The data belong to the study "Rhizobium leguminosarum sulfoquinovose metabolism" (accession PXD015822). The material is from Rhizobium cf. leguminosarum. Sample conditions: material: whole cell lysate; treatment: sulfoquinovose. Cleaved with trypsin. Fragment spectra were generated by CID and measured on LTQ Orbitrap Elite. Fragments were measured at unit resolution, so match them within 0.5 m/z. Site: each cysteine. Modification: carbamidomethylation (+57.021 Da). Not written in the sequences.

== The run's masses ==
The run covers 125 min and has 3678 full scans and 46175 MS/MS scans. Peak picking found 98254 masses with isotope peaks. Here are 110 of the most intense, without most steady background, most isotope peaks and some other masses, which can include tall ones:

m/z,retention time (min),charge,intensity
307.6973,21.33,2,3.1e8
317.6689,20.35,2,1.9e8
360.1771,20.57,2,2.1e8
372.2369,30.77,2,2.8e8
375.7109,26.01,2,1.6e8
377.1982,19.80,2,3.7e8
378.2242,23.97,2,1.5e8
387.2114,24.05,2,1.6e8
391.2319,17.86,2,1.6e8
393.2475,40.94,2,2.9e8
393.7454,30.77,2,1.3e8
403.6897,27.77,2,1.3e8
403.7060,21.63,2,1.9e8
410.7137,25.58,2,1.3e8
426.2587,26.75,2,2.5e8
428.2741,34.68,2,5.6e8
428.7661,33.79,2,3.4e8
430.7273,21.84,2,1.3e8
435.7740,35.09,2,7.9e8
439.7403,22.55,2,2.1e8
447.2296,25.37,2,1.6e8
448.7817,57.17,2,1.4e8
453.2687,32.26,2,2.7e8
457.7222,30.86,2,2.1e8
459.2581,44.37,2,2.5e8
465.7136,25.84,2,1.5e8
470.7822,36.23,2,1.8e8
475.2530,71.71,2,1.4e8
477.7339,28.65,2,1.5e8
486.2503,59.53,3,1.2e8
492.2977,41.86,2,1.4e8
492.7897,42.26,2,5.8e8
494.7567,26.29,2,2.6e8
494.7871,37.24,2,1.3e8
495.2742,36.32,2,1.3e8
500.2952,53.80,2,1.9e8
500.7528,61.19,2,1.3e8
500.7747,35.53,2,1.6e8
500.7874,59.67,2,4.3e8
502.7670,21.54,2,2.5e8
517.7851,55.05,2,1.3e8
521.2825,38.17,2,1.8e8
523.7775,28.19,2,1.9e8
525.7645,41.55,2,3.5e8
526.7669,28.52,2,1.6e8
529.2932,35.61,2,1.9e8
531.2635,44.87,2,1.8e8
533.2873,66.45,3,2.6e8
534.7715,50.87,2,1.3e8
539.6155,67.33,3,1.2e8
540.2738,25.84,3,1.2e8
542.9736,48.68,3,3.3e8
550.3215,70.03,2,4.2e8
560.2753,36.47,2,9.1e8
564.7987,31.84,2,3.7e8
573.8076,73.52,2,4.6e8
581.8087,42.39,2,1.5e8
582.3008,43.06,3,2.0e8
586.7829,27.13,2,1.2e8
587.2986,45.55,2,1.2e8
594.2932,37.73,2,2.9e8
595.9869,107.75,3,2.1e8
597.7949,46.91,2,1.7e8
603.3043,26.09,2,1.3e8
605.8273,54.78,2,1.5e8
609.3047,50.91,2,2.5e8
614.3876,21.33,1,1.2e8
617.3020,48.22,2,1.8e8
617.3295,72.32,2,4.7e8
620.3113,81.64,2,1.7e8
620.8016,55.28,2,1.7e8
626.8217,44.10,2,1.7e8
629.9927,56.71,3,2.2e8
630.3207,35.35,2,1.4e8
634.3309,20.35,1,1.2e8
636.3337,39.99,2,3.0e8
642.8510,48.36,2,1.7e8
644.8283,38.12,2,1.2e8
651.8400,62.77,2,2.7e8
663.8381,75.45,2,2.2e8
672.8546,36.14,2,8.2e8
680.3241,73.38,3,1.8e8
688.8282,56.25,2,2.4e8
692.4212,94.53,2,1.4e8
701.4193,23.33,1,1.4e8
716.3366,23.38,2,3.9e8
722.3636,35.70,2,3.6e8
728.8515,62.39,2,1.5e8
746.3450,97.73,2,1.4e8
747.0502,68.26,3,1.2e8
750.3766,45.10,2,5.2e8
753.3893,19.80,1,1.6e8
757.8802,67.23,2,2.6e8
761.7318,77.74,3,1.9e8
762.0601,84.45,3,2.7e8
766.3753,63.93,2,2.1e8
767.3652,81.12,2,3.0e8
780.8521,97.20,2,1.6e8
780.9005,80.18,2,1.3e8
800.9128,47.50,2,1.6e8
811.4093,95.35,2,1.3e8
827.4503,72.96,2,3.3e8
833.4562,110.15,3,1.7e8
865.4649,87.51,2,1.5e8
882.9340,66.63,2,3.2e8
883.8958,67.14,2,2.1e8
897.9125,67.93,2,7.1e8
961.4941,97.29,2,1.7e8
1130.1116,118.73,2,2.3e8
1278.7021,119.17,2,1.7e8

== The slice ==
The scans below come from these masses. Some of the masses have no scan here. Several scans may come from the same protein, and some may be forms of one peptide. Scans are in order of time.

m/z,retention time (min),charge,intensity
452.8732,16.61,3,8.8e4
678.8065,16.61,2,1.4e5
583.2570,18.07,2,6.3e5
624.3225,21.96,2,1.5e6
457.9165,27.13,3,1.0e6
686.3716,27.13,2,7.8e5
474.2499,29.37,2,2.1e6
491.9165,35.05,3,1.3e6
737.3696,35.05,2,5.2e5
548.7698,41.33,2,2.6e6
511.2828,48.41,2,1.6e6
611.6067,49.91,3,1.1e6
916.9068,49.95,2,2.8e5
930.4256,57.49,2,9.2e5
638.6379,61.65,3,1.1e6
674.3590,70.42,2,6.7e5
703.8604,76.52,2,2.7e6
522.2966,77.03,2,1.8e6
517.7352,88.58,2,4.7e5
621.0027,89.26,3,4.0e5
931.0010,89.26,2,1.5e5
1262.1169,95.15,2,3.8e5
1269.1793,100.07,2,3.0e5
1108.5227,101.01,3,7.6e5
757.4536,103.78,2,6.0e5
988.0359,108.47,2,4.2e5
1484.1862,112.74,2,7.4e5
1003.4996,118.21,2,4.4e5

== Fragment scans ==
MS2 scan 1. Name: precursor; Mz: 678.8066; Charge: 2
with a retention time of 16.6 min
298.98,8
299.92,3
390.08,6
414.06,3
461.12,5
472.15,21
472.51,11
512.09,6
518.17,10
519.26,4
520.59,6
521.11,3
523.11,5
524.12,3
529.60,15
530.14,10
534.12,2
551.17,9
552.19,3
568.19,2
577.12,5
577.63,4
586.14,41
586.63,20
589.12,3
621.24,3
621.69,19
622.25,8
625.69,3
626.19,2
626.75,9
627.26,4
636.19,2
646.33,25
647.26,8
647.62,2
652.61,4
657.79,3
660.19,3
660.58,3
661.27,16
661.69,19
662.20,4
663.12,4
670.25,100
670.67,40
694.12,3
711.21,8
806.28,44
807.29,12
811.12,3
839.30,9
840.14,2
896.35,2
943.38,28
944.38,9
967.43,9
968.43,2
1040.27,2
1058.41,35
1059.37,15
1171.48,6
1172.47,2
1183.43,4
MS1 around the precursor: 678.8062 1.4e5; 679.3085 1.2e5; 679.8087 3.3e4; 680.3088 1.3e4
Interpreted peaks: y4 at 390.08 | y5 at 461.12 | y6 at 518.17 | y8 at 646.33 | y9 at 806.28 | y10 at 943.38 | y10^2 at 472.15 | y11 at 1058.41 | y11^2 at 529.60 | y12 at 1171.48 | y12^2 at 586.14 | y13^2 at 621.69 | b4 at 414.06 | b5 at 551.17 | b6 at 711.21 | b8 at 839.30 | b9 at 896.35 | b10 at 967.43 | b5-NH3 at 534.12 | parent-H2O^2 at 670.25 | parent-NH3^2 at 670.67 | y6+i at 519.26 | b5+i at 552.19 | y8+i at 647.26 | y9+i at 807.29 | b8+i at 840.14 | y10+i at 944.38 | b10+i at 968.43 | y11+i at 1059.37 | y12+i at 1172.47
Best hit: NAIDHCGAGAGGTR
Reliability: almost certain, 99%
Protein: 5-aminolevulinate synthase (GGE66_004825, A0A7X0DVJ3, Rhizobium leguminosarum)

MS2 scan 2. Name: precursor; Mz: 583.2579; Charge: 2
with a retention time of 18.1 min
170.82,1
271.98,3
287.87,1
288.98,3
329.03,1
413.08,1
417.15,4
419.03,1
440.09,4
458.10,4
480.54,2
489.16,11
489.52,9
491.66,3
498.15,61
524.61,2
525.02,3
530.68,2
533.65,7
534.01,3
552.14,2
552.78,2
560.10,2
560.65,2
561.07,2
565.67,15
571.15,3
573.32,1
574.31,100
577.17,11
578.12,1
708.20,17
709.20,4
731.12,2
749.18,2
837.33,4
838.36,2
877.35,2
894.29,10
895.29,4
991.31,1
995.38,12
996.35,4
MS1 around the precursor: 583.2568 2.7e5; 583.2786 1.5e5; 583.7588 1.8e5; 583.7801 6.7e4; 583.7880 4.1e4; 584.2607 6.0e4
Interpreted peaks: y2 at 288.98 | y3 at 417.15 | y4 at 577.17 | y5 at 708.20 | y6 at 837.33 | y7 at 894.29 | y8 at 995.38 | y8^2 at 498.15 | y9^2 at 533.65 | b5 at 458.10 | b7 at 749.18 | b9 at 991.31 | y8-H2O^2 at 489.16 | y9-H2O^2 at 524.61 | b5-H2O at 440.09 | b6-H2O at 571.15 | parent-H2O^2 at 574.31 | y4+i at 578.12 | y5+i at 709.20 | y6+i at 838.36 | y7+i at 895.29 | y8+i at 996.35
Best hit: VATGEMCQNR
Reliability: almost certain, 99%
Protein: L-fuconate dehydratase (A4U53_01070, A0A179BW52, Rhizobium leguminosarum)

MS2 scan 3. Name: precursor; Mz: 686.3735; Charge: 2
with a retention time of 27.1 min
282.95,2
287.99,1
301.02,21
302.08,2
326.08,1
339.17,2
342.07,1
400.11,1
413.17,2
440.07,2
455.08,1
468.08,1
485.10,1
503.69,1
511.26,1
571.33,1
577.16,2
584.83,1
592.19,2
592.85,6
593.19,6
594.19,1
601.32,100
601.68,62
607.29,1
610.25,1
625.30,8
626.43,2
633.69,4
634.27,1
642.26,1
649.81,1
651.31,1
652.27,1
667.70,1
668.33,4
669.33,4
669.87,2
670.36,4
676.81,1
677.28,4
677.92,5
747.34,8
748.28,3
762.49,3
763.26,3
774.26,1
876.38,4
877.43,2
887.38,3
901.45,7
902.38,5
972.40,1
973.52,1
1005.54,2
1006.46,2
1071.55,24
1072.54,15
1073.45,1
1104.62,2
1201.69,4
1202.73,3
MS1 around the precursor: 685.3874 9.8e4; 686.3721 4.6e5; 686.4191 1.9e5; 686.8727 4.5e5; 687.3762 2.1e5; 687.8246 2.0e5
Interpreted peaks: y3 at 301.02 | y6 at 625.30 | y7 at 762.49 | y8 at 876.38 | y9 at 1005.54 | y11 at 1201.69 | y11^2 at 601.32 | b7 at 747.34 | b10 at 1071.55 | b6-NH3 at 593.19 | parent-H2O^2 at 677.28 | b6-NH3+i at 594.19 | y6+i at 626.43 | b7+i at 748.28 | y8+i at 877.43 | y9+i at 1006.46 | b10+i at 1072.54 | y11+i at 1202.73
Best hit: GIPVENHPQVPGK
Reliability: almost certain, 99%
Protein: DNA topoisomerase 4 subunit B (parE, A0A7Y2R9U2, Rhizobium laguerreae)

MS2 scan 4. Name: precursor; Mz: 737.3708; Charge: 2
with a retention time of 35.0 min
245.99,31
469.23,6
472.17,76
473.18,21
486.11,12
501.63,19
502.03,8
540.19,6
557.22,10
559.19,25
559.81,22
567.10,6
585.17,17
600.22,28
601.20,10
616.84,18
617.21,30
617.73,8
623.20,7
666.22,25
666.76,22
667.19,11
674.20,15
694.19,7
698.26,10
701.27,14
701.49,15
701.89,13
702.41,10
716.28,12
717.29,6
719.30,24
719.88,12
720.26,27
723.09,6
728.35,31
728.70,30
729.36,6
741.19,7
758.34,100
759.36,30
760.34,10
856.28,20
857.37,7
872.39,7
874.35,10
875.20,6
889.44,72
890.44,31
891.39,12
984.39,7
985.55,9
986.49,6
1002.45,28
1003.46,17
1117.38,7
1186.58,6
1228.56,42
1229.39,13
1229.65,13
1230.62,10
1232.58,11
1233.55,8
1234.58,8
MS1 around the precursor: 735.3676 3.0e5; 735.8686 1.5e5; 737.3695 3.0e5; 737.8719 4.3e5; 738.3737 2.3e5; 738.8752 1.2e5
Interpreted peaks: y2 at 245.99 | y5 at 600.22 | y6 at 701.27 | y7 at 758.34 | y8 at 889.44 | y10 at 1117.38 | y10^2 at 559.19 | y11 at 1232.58 | y11^2 at 616.84 | y12^2 at 666.22 | y13^2 at 701.89 | b6 at 585.17 | b7 at 716.28 | b9 at 874.35 | b12 at 1228.56 | y8-NH3 at 872.39 | b6-H2O at 567.10 | b7-H2O at 698.26 | b9-H2O at 856.28 | a6 at 557.22 | y4 or b5 at 472.17 | y9^2 or b10^2 at 501.63 | y9 or b10 at 1002.45 | parent-H2O^2 at 728.35 | y5+i at 601.20 | b7+i at 717.29 | y7+i at 759.36 | b9-H2O+i at 857.37 | b9+i at 875.20 | y8+i at 890.44 | b12+i at 1229.39 | y11+i at 1233.55
Best hit: AAVDDLMGTKPEAR
Reliability: almost certain, 99%
Protein: DNA topoisomerase 4 subunit B (parE, A0A7Y2R9U2, Rhizobium laguerreae)

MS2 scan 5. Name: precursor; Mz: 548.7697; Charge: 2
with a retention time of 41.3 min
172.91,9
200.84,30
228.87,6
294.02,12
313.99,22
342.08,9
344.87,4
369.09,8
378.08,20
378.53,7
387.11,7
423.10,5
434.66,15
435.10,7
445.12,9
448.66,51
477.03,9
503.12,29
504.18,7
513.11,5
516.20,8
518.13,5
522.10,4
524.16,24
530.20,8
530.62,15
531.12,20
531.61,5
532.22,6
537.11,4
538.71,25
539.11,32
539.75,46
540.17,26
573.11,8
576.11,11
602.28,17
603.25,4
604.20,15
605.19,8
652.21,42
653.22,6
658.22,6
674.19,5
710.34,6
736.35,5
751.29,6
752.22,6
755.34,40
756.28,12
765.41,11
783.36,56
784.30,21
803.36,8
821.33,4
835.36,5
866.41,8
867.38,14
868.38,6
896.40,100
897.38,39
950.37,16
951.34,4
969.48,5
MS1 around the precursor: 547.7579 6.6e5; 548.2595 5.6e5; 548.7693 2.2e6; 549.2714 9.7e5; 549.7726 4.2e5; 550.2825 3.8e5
Interpreted peaks: y2 at 294.02 | y3 at 423.10 | y4 at 524.16 | y5 at 652.21 | y6 at 783.36 | y7 at 896.40 | y7^2 at 448.66 | y8^2 at 513.11 | b2 at 200.84 | b3 at 313.99 | b4 at 445.12 | b5 at 573.11 | b6 at 674.19 | b7 at 803.36 | b8 at 950.37 | a2 at 172.91 | parent-H2O^2 at 539.75 | y5+i at 653.22 | y6+i at 784.30 | y7+i at 897.38 | b8+i at 951.34
Best hit: AELMQTEFK
Reliability: almost certain, 99%
Protein: DNA topoisomerase 4 subunit B (parE, A0A7Y2R9U2, Rhizobium laguerreae)

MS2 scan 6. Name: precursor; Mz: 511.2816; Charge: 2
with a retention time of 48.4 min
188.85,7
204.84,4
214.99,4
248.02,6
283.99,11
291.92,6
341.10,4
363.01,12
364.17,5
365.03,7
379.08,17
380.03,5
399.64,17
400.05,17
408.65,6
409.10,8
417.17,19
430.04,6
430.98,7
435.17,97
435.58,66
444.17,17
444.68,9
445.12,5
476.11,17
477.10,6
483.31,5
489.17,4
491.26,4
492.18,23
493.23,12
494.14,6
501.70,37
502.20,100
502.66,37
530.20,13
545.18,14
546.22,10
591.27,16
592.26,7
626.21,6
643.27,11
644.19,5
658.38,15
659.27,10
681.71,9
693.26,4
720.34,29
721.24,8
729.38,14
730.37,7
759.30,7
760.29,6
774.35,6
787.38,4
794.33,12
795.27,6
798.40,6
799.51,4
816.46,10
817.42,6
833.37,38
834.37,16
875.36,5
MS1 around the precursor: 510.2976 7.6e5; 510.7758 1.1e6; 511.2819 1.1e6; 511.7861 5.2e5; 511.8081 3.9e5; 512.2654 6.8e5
Interpreted peaks: y2 at 248.02 | y3 at 379.08 | y4 at 492.18 | y5 at 591.27 | y6 at 720.34 | y7 at 833.37 | y7^2 at 417.17 | b4 at 430.98 | b5 at 530.20 | b6 at 643.27 | b7 at 774.35 | b8 at 875.36 | b3-H2O at 283.99 | parent-H2O^2 at 502.20 | y3+i at 380.03 | y5+i at 592.26 | b6+i at 644.19 | y6+i at 721.24 | y7+i at 834.37
Best hit: STLEVIMTK
Reliability: almost certain, 99%
Protein: DNA topoisomerase 4 subunit B (parE, A0A7Y2R9U2, Rhizobium laguerreae)

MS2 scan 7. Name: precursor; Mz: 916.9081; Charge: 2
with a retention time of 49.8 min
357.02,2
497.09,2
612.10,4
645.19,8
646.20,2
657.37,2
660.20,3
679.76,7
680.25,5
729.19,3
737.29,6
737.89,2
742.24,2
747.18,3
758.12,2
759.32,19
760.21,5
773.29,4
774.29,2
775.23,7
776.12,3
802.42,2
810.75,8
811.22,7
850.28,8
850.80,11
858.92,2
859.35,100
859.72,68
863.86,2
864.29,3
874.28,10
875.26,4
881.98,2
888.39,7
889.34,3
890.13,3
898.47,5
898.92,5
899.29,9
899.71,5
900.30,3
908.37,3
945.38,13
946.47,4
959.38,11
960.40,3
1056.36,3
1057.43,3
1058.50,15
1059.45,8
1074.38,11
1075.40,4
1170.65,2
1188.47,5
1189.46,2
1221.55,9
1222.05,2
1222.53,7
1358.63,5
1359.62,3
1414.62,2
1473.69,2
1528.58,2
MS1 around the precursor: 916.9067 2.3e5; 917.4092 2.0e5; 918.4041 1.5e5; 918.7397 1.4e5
Interpreted peaks: y6 at 645.19 | y7 at 759.32 | y8 at 874.28 | y9 at 945.38 | y10 at 1058.50 | y11 at 1221.55 | y12 at 1358.63 | y12^2 at 679.76 | y13 at 1473.69 | y13^2 at 737.29 | y14^2 at 810.75 | y15^2 at 859.35 | b5 at 612.10 | b6 at 775.23 | b7 at 888.39 | b8 at 959.38 | b9 at 1074.38 | b10 at 1188.47 | b13 at 1528.58 | y7-NH3 at 742.24 | b9-H2O at 1056.36 | a6 at 747.18 | y15-H2O^2 or y15-NH3^2 at 850.80 | y6+i at 646.20 | y7+i at 760.21 | b6+i at 776.12 | y8+i at 875.26 | b7+i at 889.34 | y9+i at 946.47 | b8+i at 960.40 | y10+i at 1059.45 | b9+i at 1075.40 | b10+i at 1189.46 | y12+i at 1359.62
Best hit: DPFDHYLADNPNESAK
Reliability: almost certain, 99%
Protein: DNA topoisomerase 4 subunit B (parE, A0A7Y2R9U2, Rhizobium laguerreae)

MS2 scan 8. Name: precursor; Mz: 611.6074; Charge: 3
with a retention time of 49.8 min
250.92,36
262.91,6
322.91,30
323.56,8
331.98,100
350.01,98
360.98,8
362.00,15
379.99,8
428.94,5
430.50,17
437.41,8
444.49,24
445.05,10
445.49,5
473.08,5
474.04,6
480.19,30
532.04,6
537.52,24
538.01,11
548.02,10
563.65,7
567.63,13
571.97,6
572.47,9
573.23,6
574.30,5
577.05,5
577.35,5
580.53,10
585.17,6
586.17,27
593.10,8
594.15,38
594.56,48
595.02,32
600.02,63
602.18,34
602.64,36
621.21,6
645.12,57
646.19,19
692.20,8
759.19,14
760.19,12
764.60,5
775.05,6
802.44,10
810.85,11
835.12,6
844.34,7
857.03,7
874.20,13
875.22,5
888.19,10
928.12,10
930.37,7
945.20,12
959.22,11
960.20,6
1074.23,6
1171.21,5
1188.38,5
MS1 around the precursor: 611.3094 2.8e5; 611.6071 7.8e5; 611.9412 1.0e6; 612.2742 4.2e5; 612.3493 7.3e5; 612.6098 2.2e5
The same neutral mass as scan 7, in a different charge state and at about the same time. Shared peaks include that scan's b8, b9, b10, y6, y7, y8, y9 and y14^2.
Interpreted peaks: y5 at 548.02 | y6 at 645.12 | y6^2 at 322.91 | y7 at 759.19 | y7^2 at 379.99 | y8 at 874.20 | y8^2 at 437.41 | y9 at 945.20 | y9^2 at 473.08 | y14^2 at 810.85 | b6 at 775.05 | b7 at 888.19 | b7^2 at 444.49 | b8 at 959.22 | b8^2 at 480.19 | b9 at 1074.23 | b9^2 at 537.52 | b10 at 1188.38 | b10^2 at 594.56 | b13^2 at 764.60 | y11-H2O^2 at 602.18 | a3 at 331.98 | b10-NH3^2 or b10-H2O^2 at 586.17 | y6+i at 646.19 | y8+i at 875.22 | b8+i at 960.20
Best hit: DPFDHYLADNPNESAK
Reliability: almost certain, 99%
Protein: DNA topoisomerase 4 subunit B (parE, A0A7Y2R9U2, Rhizobium laguerreae)

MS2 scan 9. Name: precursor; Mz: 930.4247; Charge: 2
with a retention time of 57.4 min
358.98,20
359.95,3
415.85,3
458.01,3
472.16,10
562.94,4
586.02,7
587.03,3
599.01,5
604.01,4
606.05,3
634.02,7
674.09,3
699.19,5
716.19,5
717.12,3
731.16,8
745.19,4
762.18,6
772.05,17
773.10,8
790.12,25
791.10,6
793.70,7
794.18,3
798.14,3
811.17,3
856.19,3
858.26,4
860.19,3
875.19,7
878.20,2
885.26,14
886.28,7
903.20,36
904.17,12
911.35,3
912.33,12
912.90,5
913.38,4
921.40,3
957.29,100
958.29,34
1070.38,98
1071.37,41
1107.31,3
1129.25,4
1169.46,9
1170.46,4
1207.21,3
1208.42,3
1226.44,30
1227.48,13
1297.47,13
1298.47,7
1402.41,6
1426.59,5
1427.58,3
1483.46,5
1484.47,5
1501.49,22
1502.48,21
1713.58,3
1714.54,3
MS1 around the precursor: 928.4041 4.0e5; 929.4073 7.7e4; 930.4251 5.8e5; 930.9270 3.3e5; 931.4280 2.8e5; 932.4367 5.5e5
Interpreted peaks: y3 at 358.98 | y4 at 458.01 | y7 at 731.16 | y8 at 860.19 | y9 at 957.29 | y10 at 1070.38 | y11 at 1169.46 | y12 at 1226.44 | y13 at 1297.47 | y14 at 1426.59 | y15^2 at 793.70 | b4 at 562.94 | b5 at 634.02 | b7 at 790.12 | b8 at 903.20 | b10 at 1129.25 | b13 at 1402.41 | b14 at 1501.49 | b16 at 1713.58 | b3-H2O at 415.85 | b7-H2O at 772.05 | b8-H2O at 885.26 | b14-H2O at 1483.46 | b14-NH3 at 1484.47 | a5 at 606.05 | a7 at 762.18 | a8 at 875.19 | parent-H2O^2 at 921.40 | y3+i at 359.95 | b7+i at 791.10 | b8-H2O+i at 886.28 | b8+i at 904.17 | y9+i at 958.29 | y10+i at 1071.37 | y11+i at 1170.46 | y12+i at 1227.48 | y13+i at 1298.47 | y14+i at 1427.58 | b14+i at 1502.48 | b16+i at 1714.54
Best hit: WSCEAGVLPEGSEVPDK
Reliability: almost certain, 99%
Protein: DNA topoisomerase 4 subunit B (parE, A0A7Y2R9U2, Rhizobium laguerreae)

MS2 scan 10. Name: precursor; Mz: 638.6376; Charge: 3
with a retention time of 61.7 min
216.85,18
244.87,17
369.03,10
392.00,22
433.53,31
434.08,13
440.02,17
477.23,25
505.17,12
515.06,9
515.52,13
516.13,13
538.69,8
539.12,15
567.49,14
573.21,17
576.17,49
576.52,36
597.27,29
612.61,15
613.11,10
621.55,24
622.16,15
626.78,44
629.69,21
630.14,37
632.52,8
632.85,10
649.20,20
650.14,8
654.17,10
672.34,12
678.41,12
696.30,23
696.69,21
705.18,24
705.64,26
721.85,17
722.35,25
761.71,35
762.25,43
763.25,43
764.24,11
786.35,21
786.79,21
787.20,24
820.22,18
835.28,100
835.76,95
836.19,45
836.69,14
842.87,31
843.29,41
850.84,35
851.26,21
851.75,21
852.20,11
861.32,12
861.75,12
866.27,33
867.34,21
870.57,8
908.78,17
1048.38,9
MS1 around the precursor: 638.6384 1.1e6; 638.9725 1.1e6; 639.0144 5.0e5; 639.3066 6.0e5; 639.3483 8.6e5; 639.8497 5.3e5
Interpreted peaks: y3 at 369.03 | y4 at 440.02 | y5 at 539.12 | y6 at 654.17 | y8 at 866.27 | y8^2 at 433.53 | y11^2 at 576.17 | y13^2 at 705.64 | y14^2 at 762.25 | y15^2 at 835.28 | y16^2 at 908.78 | b2 at 244.87 | b3 at 392.00 | b4 at 505.17 | b9 at 1048.38 | b10^2 at 573.21 | b16^2 at 870.57 | b16-H2O^2 at 861.32 | y9^2 or a4 at 477.23 | parent-H2O^3 at 632.85 | y8+i at 867.34
Best hit: PFFIEEPTSPDDVAGHR
Reliability: almost certain, 99%
Protein: L-fuconate dehydratase (A4U53_01070, A0A179BW52, Rhizobium leguminosarum)

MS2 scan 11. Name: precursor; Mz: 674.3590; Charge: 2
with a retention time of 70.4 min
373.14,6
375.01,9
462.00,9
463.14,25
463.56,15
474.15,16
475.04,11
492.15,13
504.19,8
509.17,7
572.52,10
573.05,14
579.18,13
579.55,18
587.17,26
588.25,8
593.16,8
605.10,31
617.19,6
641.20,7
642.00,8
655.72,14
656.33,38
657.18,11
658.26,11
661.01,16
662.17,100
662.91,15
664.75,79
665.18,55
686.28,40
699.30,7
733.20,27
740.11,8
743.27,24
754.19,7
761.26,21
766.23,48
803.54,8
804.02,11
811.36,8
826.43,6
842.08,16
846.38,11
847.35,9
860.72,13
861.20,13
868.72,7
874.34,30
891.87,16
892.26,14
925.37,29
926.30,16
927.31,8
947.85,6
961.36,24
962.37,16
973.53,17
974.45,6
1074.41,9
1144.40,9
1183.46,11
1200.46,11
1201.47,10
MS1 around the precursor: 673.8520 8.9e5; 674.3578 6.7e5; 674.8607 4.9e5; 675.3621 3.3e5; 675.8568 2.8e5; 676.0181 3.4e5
Interpreted peaks: y6 at 605.10 | y7 at 662.17 | y8 at 761.26 | y9 at 874.34 | y10 at 973.53 | y12^2 at 617.19 | b4 at 375.01 | b5 at 474.15 | b7 at 686.28 | b12 at 1144.40 | b13-H2O at 1183.46 | b6 or y6-H2O at 587.17 | b8 or y8-H2O at 743.27 | parent-H2O^2 at 665.18 | y10+i at 974.45
Best hit: GGFLVLVGPSGCGK
Reliability: highly likely, 95%
Protein: ABC transporter ATP-binding protein (HLI17_25085, A0A7Y2R8V6, Rhizobium laguerreae)

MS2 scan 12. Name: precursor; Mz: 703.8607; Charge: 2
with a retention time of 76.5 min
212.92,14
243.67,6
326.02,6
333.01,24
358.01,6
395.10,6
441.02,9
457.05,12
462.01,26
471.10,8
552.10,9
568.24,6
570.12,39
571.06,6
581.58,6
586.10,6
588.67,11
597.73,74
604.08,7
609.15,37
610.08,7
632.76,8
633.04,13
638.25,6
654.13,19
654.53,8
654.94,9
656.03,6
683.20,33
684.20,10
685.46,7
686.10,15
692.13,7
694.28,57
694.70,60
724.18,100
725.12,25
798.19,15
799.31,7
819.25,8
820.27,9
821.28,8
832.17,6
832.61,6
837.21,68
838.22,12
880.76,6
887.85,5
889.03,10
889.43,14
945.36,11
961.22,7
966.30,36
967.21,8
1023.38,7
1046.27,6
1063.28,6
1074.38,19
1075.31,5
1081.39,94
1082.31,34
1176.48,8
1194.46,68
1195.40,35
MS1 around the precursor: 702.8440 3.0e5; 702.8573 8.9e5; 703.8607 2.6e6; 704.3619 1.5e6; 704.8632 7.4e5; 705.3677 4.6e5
Interpreted peaks: y3 at 333.01 | y4 at 462.01 | y5 at 609.15 | y6 at 724.18 | y7 at 837.21 | y8 at 966.30 | y9 at 1081.39 | y10 at 1194.46 | y10^2 at 597.73 | y11^2 at 654.13 | b2 at 212.92 | b3 at 326.02 | b4 at 441.02 | b5 at 570.12 | b6 at 683.20 | b7 at 798.19 | b8 at 945.36 | b9 at 1074.38 | y7-H2O at 819.25 | y7-NH3 at 820.27 | y9-H2O at 1063.28 | y10-H2O at 1176.48 | y10-H2O^2 at 588.67 | b5-H2O at 552.10 | parent-H2O^2 at 694.70 | b5+i at 571.06 | y5+i at 610.08 | b6+i at 684.20 | y6+i at 725.12 | b7+i at 799.31 | y7+i at 838.22 | y8+i at 967.21 | b9+i at 1075.31 | y9+i at 1082.31 | y10+i at 1195.40
Best hit: VLIDEIDFEGTR
Reliability: almost certain, 99%
Protein: DNA topoisomerase 4 subunit B (parE, A0A7Y2R9U2, Rhizobium laguerreae)

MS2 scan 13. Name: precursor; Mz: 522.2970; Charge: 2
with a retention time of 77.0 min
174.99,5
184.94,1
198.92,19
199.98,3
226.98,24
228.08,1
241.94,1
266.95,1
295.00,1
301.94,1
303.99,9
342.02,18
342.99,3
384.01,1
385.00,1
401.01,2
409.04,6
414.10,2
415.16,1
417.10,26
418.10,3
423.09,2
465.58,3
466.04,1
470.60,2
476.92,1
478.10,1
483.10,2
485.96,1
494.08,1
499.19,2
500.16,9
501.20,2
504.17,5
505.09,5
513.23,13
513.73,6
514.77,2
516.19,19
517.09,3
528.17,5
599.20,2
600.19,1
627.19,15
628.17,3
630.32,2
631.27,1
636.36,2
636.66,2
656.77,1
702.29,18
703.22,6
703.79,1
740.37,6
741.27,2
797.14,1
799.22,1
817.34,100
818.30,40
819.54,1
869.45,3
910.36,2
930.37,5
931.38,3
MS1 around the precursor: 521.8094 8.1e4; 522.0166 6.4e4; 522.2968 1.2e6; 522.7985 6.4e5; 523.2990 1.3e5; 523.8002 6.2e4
Interpreted peaks: y1 at 174.99 | y2 at 303.99 | y3 at 417.10 | y4 at 516.19 | y5 at 702.29 | y6 at 817.34 | y6^2 at 409.04 | y7 at 930.37 | y7^2 at 465.58 | b2 at 226.98 | b3 at 342.02 | b4 at 528.17 | b5 at 627.19 | b6 at 740.37 | b7 at 869.45 | y4-NH3 at 499.19 | a2 at 198.92 | a4 at 500.16 | a5 at 599.20 | parent-H2O^2 at 513.23 | y3+i at 418.10 | y4+i at 517.09 | b5+i at 628.17 | y5+i at 703.22 | b6+i at 741.27 | y6+i at 818.30 | y7+i at 931.38
Best hit: LLDWVIER
Reliability: almost certain, 99%
Protein: DNA topoisomerase 4 subunit B (parE, A0A7Y2R9U2, Rhizobium laguerreae)

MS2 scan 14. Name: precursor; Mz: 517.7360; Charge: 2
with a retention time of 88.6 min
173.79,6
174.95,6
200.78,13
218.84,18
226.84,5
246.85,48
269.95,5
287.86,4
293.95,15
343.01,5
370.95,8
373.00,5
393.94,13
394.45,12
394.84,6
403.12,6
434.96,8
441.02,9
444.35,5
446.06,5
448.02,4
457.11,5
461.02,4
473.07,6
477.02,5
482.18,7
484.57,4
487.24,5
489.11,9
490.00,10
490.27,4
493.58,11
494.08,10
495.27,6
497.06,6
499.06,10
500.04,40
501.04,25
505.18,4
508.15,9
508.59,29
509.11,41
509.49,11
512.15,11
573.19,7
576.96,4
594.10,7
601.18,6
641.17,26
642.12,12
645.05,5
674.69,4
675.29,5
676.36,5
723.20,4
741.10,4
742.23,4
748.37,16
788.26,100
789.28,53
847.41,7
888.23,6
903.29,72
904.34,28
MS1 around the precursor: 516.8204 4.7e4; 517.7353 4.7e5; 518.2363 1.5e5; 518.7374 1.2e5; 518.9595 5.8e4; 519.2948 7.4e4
Interpreted peaks: y2 at 293.95 | y3 at 441.02 | y4 at 512.15 | y5 at 641.17 | y6 at 788.26 | y7 at 903.29 | b2 at 246.85 | b3 at 393.94 | b5 at 594.10 | b6 at 741.10 | b7 at 888.23 | b6-H2O at 723.20 | a2 at 218.84 | parent-H2O^2 at 508.59 | y5+i at 642.12 | y6+i at 789.28 | y7+i at 904.34
Best hit: MDFEAFFK
Reliability: almost certain, 99%
Protein: 5-aminolevulinate synthase (GGE66_004825, A0A7X0DVJ3, Rhizobium leguminosarum)

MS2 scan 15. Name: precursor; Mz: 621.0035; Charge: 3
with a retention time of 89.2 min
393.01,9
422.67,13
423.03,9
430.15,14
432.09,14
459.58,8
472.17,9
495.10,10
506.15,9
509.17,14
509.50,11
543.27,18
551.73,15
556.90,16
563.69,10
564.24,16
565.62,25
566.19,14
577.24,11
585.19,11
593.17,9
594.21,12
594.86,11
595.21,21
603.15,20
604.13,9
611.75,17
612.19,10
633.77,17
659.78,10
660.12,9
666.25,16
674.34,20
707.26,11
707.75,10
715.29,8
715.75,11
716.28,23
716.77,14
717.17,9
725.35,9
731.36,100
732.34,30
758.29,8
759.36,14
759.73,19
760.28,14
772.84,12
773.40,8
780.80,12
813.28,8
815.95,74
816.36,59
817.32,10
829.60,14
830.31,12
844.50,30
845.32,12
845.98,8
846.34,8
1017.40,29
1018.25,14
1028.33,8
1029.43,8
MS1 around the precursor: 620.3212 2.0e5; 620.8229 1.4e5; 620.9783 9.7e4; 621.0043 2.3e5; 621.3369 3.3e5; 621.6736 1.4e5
Interpreted peaks: y4 at 430.15 | y5 at 543.27 | y6 at 674.34 | y7 at 731.36 | y8 at 844.50 | y8^2 at 422.67 | y14^2 at 758.29 | y15^2 at 815.95 | b8^2 at 459.58 | b9 at 1017.40 | b9^2 at 509.17 | b10^2 at 565.62 | b12^2 at 659.78 | b13^2 at 716.28 | b14^2 at 772.84 | b15^2 at 829.60 | b11^2 or y11^2 at 594.21 | y7+i at 732.34 | y8+i at 845.32 | b9+i at 1018.25
Best hit: TEDVTKDEVLGMIILGK
Reliability: almost certain, 99%
Protein: ABC transporter ATP-binding protein (A4U53_02960, A0A179BS24, Rhizobium leguminosarum)

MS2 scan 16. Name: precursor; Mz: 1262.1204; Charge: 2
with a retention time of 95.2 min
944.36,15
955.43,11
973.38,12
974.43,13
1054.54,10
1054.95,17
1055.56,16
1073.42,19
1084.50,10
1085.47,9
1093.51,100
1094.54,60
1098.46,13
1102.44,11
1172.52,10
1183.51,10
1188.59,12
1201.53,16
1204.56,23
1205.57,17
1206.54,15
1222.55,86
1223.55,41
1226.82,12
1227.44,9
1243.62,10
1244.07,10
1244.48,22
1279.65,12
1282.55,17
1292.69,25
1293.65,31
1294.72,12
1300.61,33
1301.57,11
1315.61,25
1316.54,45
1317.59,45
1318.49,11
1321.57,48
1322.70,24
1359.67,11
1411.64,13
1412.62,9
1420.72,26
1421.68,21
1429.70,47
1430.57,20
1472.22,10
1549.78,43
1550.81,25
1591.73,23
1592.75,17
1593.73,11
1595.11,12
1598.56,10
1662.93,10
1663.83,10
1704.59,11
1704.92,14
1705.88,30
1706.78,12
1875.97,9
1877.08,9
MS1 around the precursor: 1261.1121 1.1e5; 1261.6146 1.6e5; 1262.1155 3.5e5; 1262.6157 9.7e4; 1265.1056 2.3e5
Interpreted peaks: y11 at 1093.51 | y12 at 1222.55 | y13 at 1321.57 | y14 at 1420.72 | y15 at 1549.78 | y16 at 1662.93 | y20^2 at 1054.54 | b9 at 973.38 | b10 at 1102.44 | b11 at 1201.53 | b12 at 1300.61 | b13 at 1429.70 | y12-H2O at 1204.56 | b9-H2O at 955.43 | b10-H2O at 1084.50 | b11-H2O at 1183.51 | b12-H2O at 1282.55 | b13-H2O at 1411.64 | y11+i at 1094.54 | y12+i at 1223.55 | b12+i at 1301.57 | y13+i at 1322.70 | b13-H2O+i at 1412.62 | y14+i at 1421.68 | b13+i at 1430.57 | y15+i at 1550.81 | y16+i at 1663.83
Best hit: ALTEGDCLIEVVEPAGSDTFAVTK as its M+1 isotope
Reliability: highly likely, 90%
Protein: ABC transporter ATP-binding protein (HLI17_25085, A0A7Y2R8V6, Rhizobium laguerreae)

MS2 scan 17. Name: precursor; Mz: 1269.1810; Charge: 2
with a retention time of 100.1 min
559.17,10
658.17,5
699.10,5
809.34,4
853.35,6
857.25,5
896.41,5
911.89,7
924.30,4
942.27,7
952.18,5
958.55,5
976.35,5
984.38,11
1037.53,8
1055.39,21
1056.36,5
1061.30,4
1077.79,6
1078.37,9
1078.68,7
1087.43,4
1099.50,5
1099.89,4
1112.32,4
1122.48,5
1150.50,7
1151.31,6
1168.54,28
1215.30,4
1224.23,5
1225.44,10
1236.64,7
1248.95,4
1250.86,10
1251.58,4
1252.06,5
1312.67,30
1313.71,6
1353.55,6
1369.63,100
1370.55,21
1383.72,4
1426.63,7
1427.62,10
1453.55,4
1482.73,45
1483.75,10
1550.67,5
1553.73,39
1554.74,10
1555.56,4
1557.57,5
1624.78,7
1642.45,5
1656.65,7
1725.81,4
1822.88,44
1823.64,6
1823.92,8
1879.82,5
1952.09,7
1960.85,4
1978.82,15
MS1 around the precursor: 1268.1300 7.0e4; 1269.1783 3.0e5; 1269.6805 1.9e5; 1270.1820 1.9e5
Interpreted peaks: y5 at 559.17 | y6 at 658.17 | y9 at 958.55 | y10 at 1087.43 | y12 at 1312.67 | y13 at 1369.63 | y14 at 1482.73 | y15 at 1553.73 | y16 at 1624.78 | y17 at 1725.81 | y18 at 1822.88 | y18^2 at 911.89 | y19^2 at 976.35 | y21^2 at 1099.50 | b9 at 984.38 | b10 at 1055.39 | b11 at 1168.54 | b12 at 1225.44 | b18 at 1879.82 | b19 at 1978.82 | b10-H2O at 1037.53 | b11-H2O at 1150.50 | b19-H2O at 1960.85 | b10+i at 1056.36 | y12+i at 1313.71 | y13+i at 1370.55 | y14+i at 1483.75 | y15+i at 1554.74
Best hit: ILIMDEPTAALGPQETAQVGELIK
Reliability: almost certain, 99%
Protein: ABC transporter ATP-binding protein (A4U53_02960, A0A179BS24, Rhizobium leguminosarum)

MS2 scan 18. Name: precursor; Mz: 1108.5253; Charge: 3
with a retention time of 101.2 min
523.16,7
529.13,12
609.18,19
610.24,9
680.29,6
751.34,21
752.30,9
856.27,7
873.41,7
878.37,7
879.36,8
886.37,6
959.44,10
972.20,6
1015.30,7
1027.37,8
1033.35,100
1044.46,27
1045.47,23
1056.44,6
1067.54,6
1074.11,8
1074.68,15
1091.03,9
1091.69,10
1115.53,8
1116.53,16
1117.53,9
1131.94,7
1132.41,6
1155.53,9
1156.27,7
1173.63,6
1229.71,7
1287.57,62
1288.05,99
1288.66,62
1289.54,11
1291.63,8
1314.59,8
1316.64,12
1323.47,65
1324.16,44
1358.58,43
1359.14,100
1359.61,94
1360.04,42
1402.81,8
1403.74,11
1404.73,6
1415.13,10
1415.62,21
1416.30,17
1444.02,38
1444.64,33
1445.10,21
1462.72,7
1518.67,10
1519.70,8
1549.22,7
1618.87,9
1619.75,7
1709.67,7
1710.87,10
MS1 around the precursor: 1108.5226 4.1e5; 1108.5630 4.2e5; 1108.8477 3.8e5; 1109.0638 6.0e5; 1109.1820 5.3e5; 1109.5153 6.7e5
Interpreted peaks: y10 at 1044.46 | y11 at 1115.53 | b30^2 at 1518.67 | b8-H2O at 873.41 | b14-NH3 at 1444.64 | b5-H2O or y16-H2O^3 at 529.13 | y26-NH3^2 or y26-H2O^2 at 1316.64
Best hit: LADCSQN[+0.9840]TAEGAELFIVEGDSAGGSAKQARNR
Reliability: less likely, 15%
Also possible: LADCSQNTAEGAELFIVEGDSAGGSAKQARNR as its M+1 isotope (less likely, 10%); LADCSQ[+0.9840]NTAEGAELFIVEGDSAGGSAKQARNR (less likely, 10%)
A deamidated peptide is hard to tell from a heavier isotope of the unmodified one.
Protein: DNA topoisomerase 4 subunit B (parE, A0A7Y2R9U2, Rhizobium laguerreae), if the peptide is right

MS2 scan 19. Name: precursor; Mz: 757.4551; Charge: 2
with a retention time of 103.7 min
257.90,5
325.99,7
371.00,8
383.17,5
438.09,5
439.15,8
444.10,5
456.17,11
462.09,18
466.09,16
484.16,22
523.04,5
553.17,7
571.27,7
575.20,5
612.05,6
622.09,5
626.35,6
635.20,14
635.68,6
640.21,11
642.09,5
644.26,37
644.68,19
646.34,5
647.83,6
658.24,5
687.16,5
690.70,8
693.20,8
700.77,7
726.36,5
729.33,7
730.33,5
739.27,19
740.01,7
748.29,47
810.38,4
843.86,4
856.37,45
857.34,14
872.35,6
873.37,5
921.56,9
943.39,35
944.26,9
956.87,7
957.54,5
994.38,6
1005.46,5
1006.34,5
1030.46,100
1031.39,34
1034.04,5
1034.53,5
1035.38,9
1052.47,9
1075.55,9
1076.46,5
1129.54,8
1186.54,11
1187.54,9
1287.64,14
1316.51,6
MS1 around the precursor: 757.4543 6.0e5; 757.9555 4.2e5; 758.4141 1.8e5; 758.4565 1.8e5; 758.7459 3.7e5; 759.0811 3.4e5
Interpreted peaks: y4 at 462.09 | y5 at 575.20 | y6 at 646.34 | y8 at 856.37 | y9 at 943.39 | y10 at 1030.46 | y11 at 1129.54 | y12 at 1186.54 | y13 at 1287.64 | y13^2 at 644.26 | y14^2 at 700.77 | b5 at 484.16 | b6 at 571.27 | b7 at 658.24 | b11 at 1052.47 | y4-H2O at 444.10 | y13-H2O^2 at 635.20 | b5-H2O at 466.09 | b6-H2O at 553.17 | b7-H2O at 640.21 | b11-H2O at 1034.53 | a5 at 456.17 | parent-H2O^2 at 748.29 | y8+i at 857.34 | y9+i at 944.26 | y10+i at 1031.39 | y12+i at 1187.54
Best hit: LLTGVSSPLAILMAK
Reliability: almost certain, 99%
Protein: Serine/threonine protein kinase (A4A59_07695, A0A154ISX4, Rhizobium leguminosarum)

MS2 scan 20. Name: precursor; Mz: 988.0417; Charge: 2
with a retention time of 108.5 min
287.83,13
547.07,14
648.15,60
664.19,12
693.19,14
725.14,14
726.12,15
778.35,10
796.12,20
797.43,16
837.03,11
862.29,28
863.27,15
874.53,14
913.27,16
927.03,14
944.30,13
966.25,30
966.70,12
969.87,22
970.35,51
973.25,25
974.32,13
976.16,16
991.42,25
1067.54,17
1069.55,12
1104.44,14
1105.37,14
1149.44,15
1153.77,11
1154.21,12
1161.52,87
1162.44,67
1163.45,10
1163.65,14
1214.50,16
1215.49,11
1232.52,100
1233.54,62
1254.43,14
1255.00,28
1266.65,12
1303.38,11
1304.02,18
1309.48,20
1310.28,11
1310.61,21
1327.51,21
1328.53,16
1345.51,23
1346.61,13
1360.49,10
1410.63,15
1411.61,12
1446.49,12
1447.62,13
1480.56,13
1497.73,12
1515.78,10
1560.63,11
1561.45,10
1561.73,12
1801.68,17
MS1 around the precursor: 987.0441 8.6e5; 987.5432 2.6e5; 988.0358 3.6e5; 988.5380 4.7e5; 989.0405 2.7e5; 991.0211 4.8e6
Interpreted peaks: y5 at 547.07 | y6 at 648.15 | y8 at 862.29 | y9 at 991.42 | y10 at 1104.44 | y11 at 1161.52 | y12 at 1232.52 | y13 at 1345.51 | y14 at 1446.49 | y15 at 1560.63 | y18^2 at 944.30 | b12 at 1214.50 | b13 at 1327.51 | b15 at 1515.78 | b8-NH3 at 797.43 | b13-NH3 at 1310.61 | b14-H2O at 1410.63 | b15-H2O at 1497.73 | y8+i at 863.27 | y11+i at 1162.44 | y12+i at 1233.54 | y13+i at 1346.61 | y14+i at 1447.62 | y15+i at 1561.45
Best hit: STLLNTIAGLETITSGDIR
Reliability: almost certain, 99%
Protein: ABC transporter ATP-binding protein (HLI17_25085, A0A7Y2R8V6, Rhizobium laguerreae)

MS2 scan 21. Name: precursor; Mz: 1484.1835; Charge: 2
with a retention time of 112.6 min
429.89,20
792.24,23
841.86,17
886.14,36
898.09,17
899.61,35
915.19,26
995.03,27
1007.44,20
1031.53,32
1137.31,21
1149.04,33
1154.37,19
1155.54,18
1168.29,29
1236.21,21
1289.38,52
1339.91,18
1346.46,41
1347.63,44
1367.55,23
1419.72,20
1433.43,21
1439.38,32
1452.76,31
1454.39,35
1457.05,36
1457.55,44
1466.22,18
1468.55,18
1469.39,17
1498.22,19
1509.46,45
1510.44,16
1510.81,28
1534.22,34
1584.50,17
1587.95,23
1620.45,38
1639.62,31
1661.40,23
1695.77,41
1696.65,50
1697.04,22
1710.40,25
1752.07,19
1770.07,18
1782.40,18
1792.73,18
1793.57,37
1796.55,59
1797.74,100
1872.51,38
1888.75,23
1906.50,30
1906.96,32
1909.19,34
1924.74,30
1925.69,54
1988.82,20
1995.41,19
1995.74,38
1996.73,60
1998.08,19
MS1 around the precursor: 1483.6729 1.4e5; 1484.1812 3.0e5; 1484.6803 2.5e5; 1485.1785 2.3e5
Interpreted peaks: no ion series assigned
Best hit: unknown

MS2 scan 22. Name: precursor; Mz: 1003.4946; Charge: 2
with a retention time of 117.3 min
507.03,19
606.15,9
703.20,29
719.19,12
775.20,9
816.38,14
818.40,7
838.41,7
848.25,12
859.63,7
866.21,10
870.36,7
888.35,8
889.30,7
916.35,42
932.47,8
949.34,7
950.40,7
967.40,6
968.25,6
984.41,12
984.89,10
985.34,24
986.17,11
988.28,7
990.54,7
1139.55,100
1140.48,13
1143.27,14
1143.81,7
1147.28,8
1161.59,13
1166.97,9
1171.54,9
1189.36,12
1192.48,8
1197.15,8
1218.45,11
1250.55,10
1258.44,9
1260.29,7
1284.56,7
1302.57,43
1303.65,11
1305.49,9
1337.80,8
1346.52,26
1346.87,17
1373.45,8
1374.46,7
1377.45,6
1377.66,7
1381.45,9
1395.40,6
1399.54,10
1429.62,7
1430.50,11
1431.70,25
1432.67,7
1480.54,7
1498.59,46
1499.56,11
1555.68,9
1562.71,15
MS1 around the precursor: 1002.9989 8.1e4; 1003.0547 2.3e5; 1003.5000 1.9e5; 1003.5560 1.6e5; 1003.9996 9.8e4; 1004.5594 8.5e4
Interpreted peaks: no ion series assigned
Best hit: unknown

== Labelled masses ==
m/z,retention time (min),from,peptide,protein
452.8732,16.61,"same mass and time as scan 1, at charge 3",NAIDHCGAGAGGTR,5-aminolevulinate synthase (A0A7X0DVJ3)
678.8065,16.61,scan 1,NAIDHCGAGAGGTR,5-aminolevulinate synthase (A0A7X0DVJ3)
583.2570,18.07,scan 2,VATGEMCQNR,L-fuconate dehydratase (A0A179BW52)
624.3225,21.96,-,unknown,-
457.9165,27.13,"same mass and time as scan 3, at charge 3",GIPVENHPQVPGK,parE
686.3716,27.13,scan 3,GIPVENHPQVPGK,parE
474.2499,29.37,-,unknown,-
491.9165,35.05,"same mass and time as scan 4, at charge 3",AAVDDLMGTKPEAR,parE
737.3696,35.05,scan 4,AAVDDLMGTKPEAR,parE
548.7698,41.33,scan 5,AELMQTEFK,parE
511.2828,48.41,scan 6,STLEVIMTK,parE
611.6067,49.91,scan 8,DPFDHYLADNPNESAK,parE
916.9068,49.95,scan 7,DPFDHYLADNPNESAK,parE
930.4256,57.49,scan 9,WSCEAGVLPEGSEVPDK,parE
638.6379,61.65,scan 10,PFFIEEPTSPDDVAGHR,L-fuconate dehydratase (A0A179BW52)
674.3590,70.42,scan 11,GGFLVLVGPSGCGK,ABC transporter ATP-binding protein (A0A7Y2R8V6)
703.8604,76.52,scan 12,VLIDEIDFEGTR,parE
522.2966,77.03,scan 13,LLDWVIER,parE
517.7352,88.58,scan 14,MDFEAFFK,5-aminolevulinate synthase (A0A7X0DVJ3)
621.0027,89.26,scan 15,TEDVTKDEVLGMIILGK,ABC transporter ATP-binding protein (A0A179BS24)
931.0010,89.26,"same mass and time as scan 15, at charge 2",TEDVTKDEVLGMIILGK,ABC transporter ATP-binding protein (A0A179BS24)
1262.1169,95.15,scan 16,ALTEGDCLIEVVEPAGSDTFAVTK as its M+1 isotope,ABC transporter ATP-binding protein (A0A7Y2R8V6)
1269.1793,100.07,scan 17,ILIMDEPTAALGPQETAQVGELIK,ABC transporter ATP-binding protein (A0A179BS24)
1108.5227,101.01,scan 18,LADCSQN[+0.9840]TAEGAELFIVEGDSAGGSAKQARNR (only a guess),"parE, if the peptide is right"
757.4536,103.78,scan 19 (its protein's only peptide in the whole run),LLTGVSSPLAILMAK,Serine/threonine protein kinase (A0A154ISX4) (rests on one peptide)
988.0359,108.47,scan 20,STLLNTIAGLETITSGDIR,ABC transporter ATP-binding protein (A0A7Y2R8V6)
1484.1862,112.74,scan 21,unknown,-
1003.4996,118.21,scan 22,unknown,-

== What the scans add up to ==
- Scans 1 and 14: 2 peptides of 5-aminolevulinate synthase (GGE66_004825, A0A7X0DVJ3, Rhizobium leguminosarum). These scans cover residues 19-26 and 88-101 of its 422 residues.
- Scans 2 and 10: 2 peptides of L-fuconate dehydratase (A4U53_01070, A0A179BW52, Rhizobium leguminosarum). These scans cover residues 269-285 and 296-305 of its 425 residues.
- Scans 3, 4, 5, 6, 7, 8, 9, 12 and 13: 8 peptides of DNA topoisomerase 4 subunit B (parE, A0A7Y2R9U2, Rhizobium laguerreae). These scans cover residues 131-152, 261-277, 418-441, 614-622 and 658-683 of its 699 residues. Scan 18 may belong here too.
- Scans 11, 16 and 20: 3 peptides of ABC transporter ATP-binding protein (HLI17_25085, A0A7Y2R8V6, Rhizobium laguerreae). These scans cover residues 29-61 and 305-328 of its 371 residues.
- Scans 15 and 17: 2 peptides of ABC transporter ATP-binding protein (A4U53_02960, A0A179BS24, Rhizobium leguminosarum). These scans cover residues 167-190 and 230-246 of its 260 residues.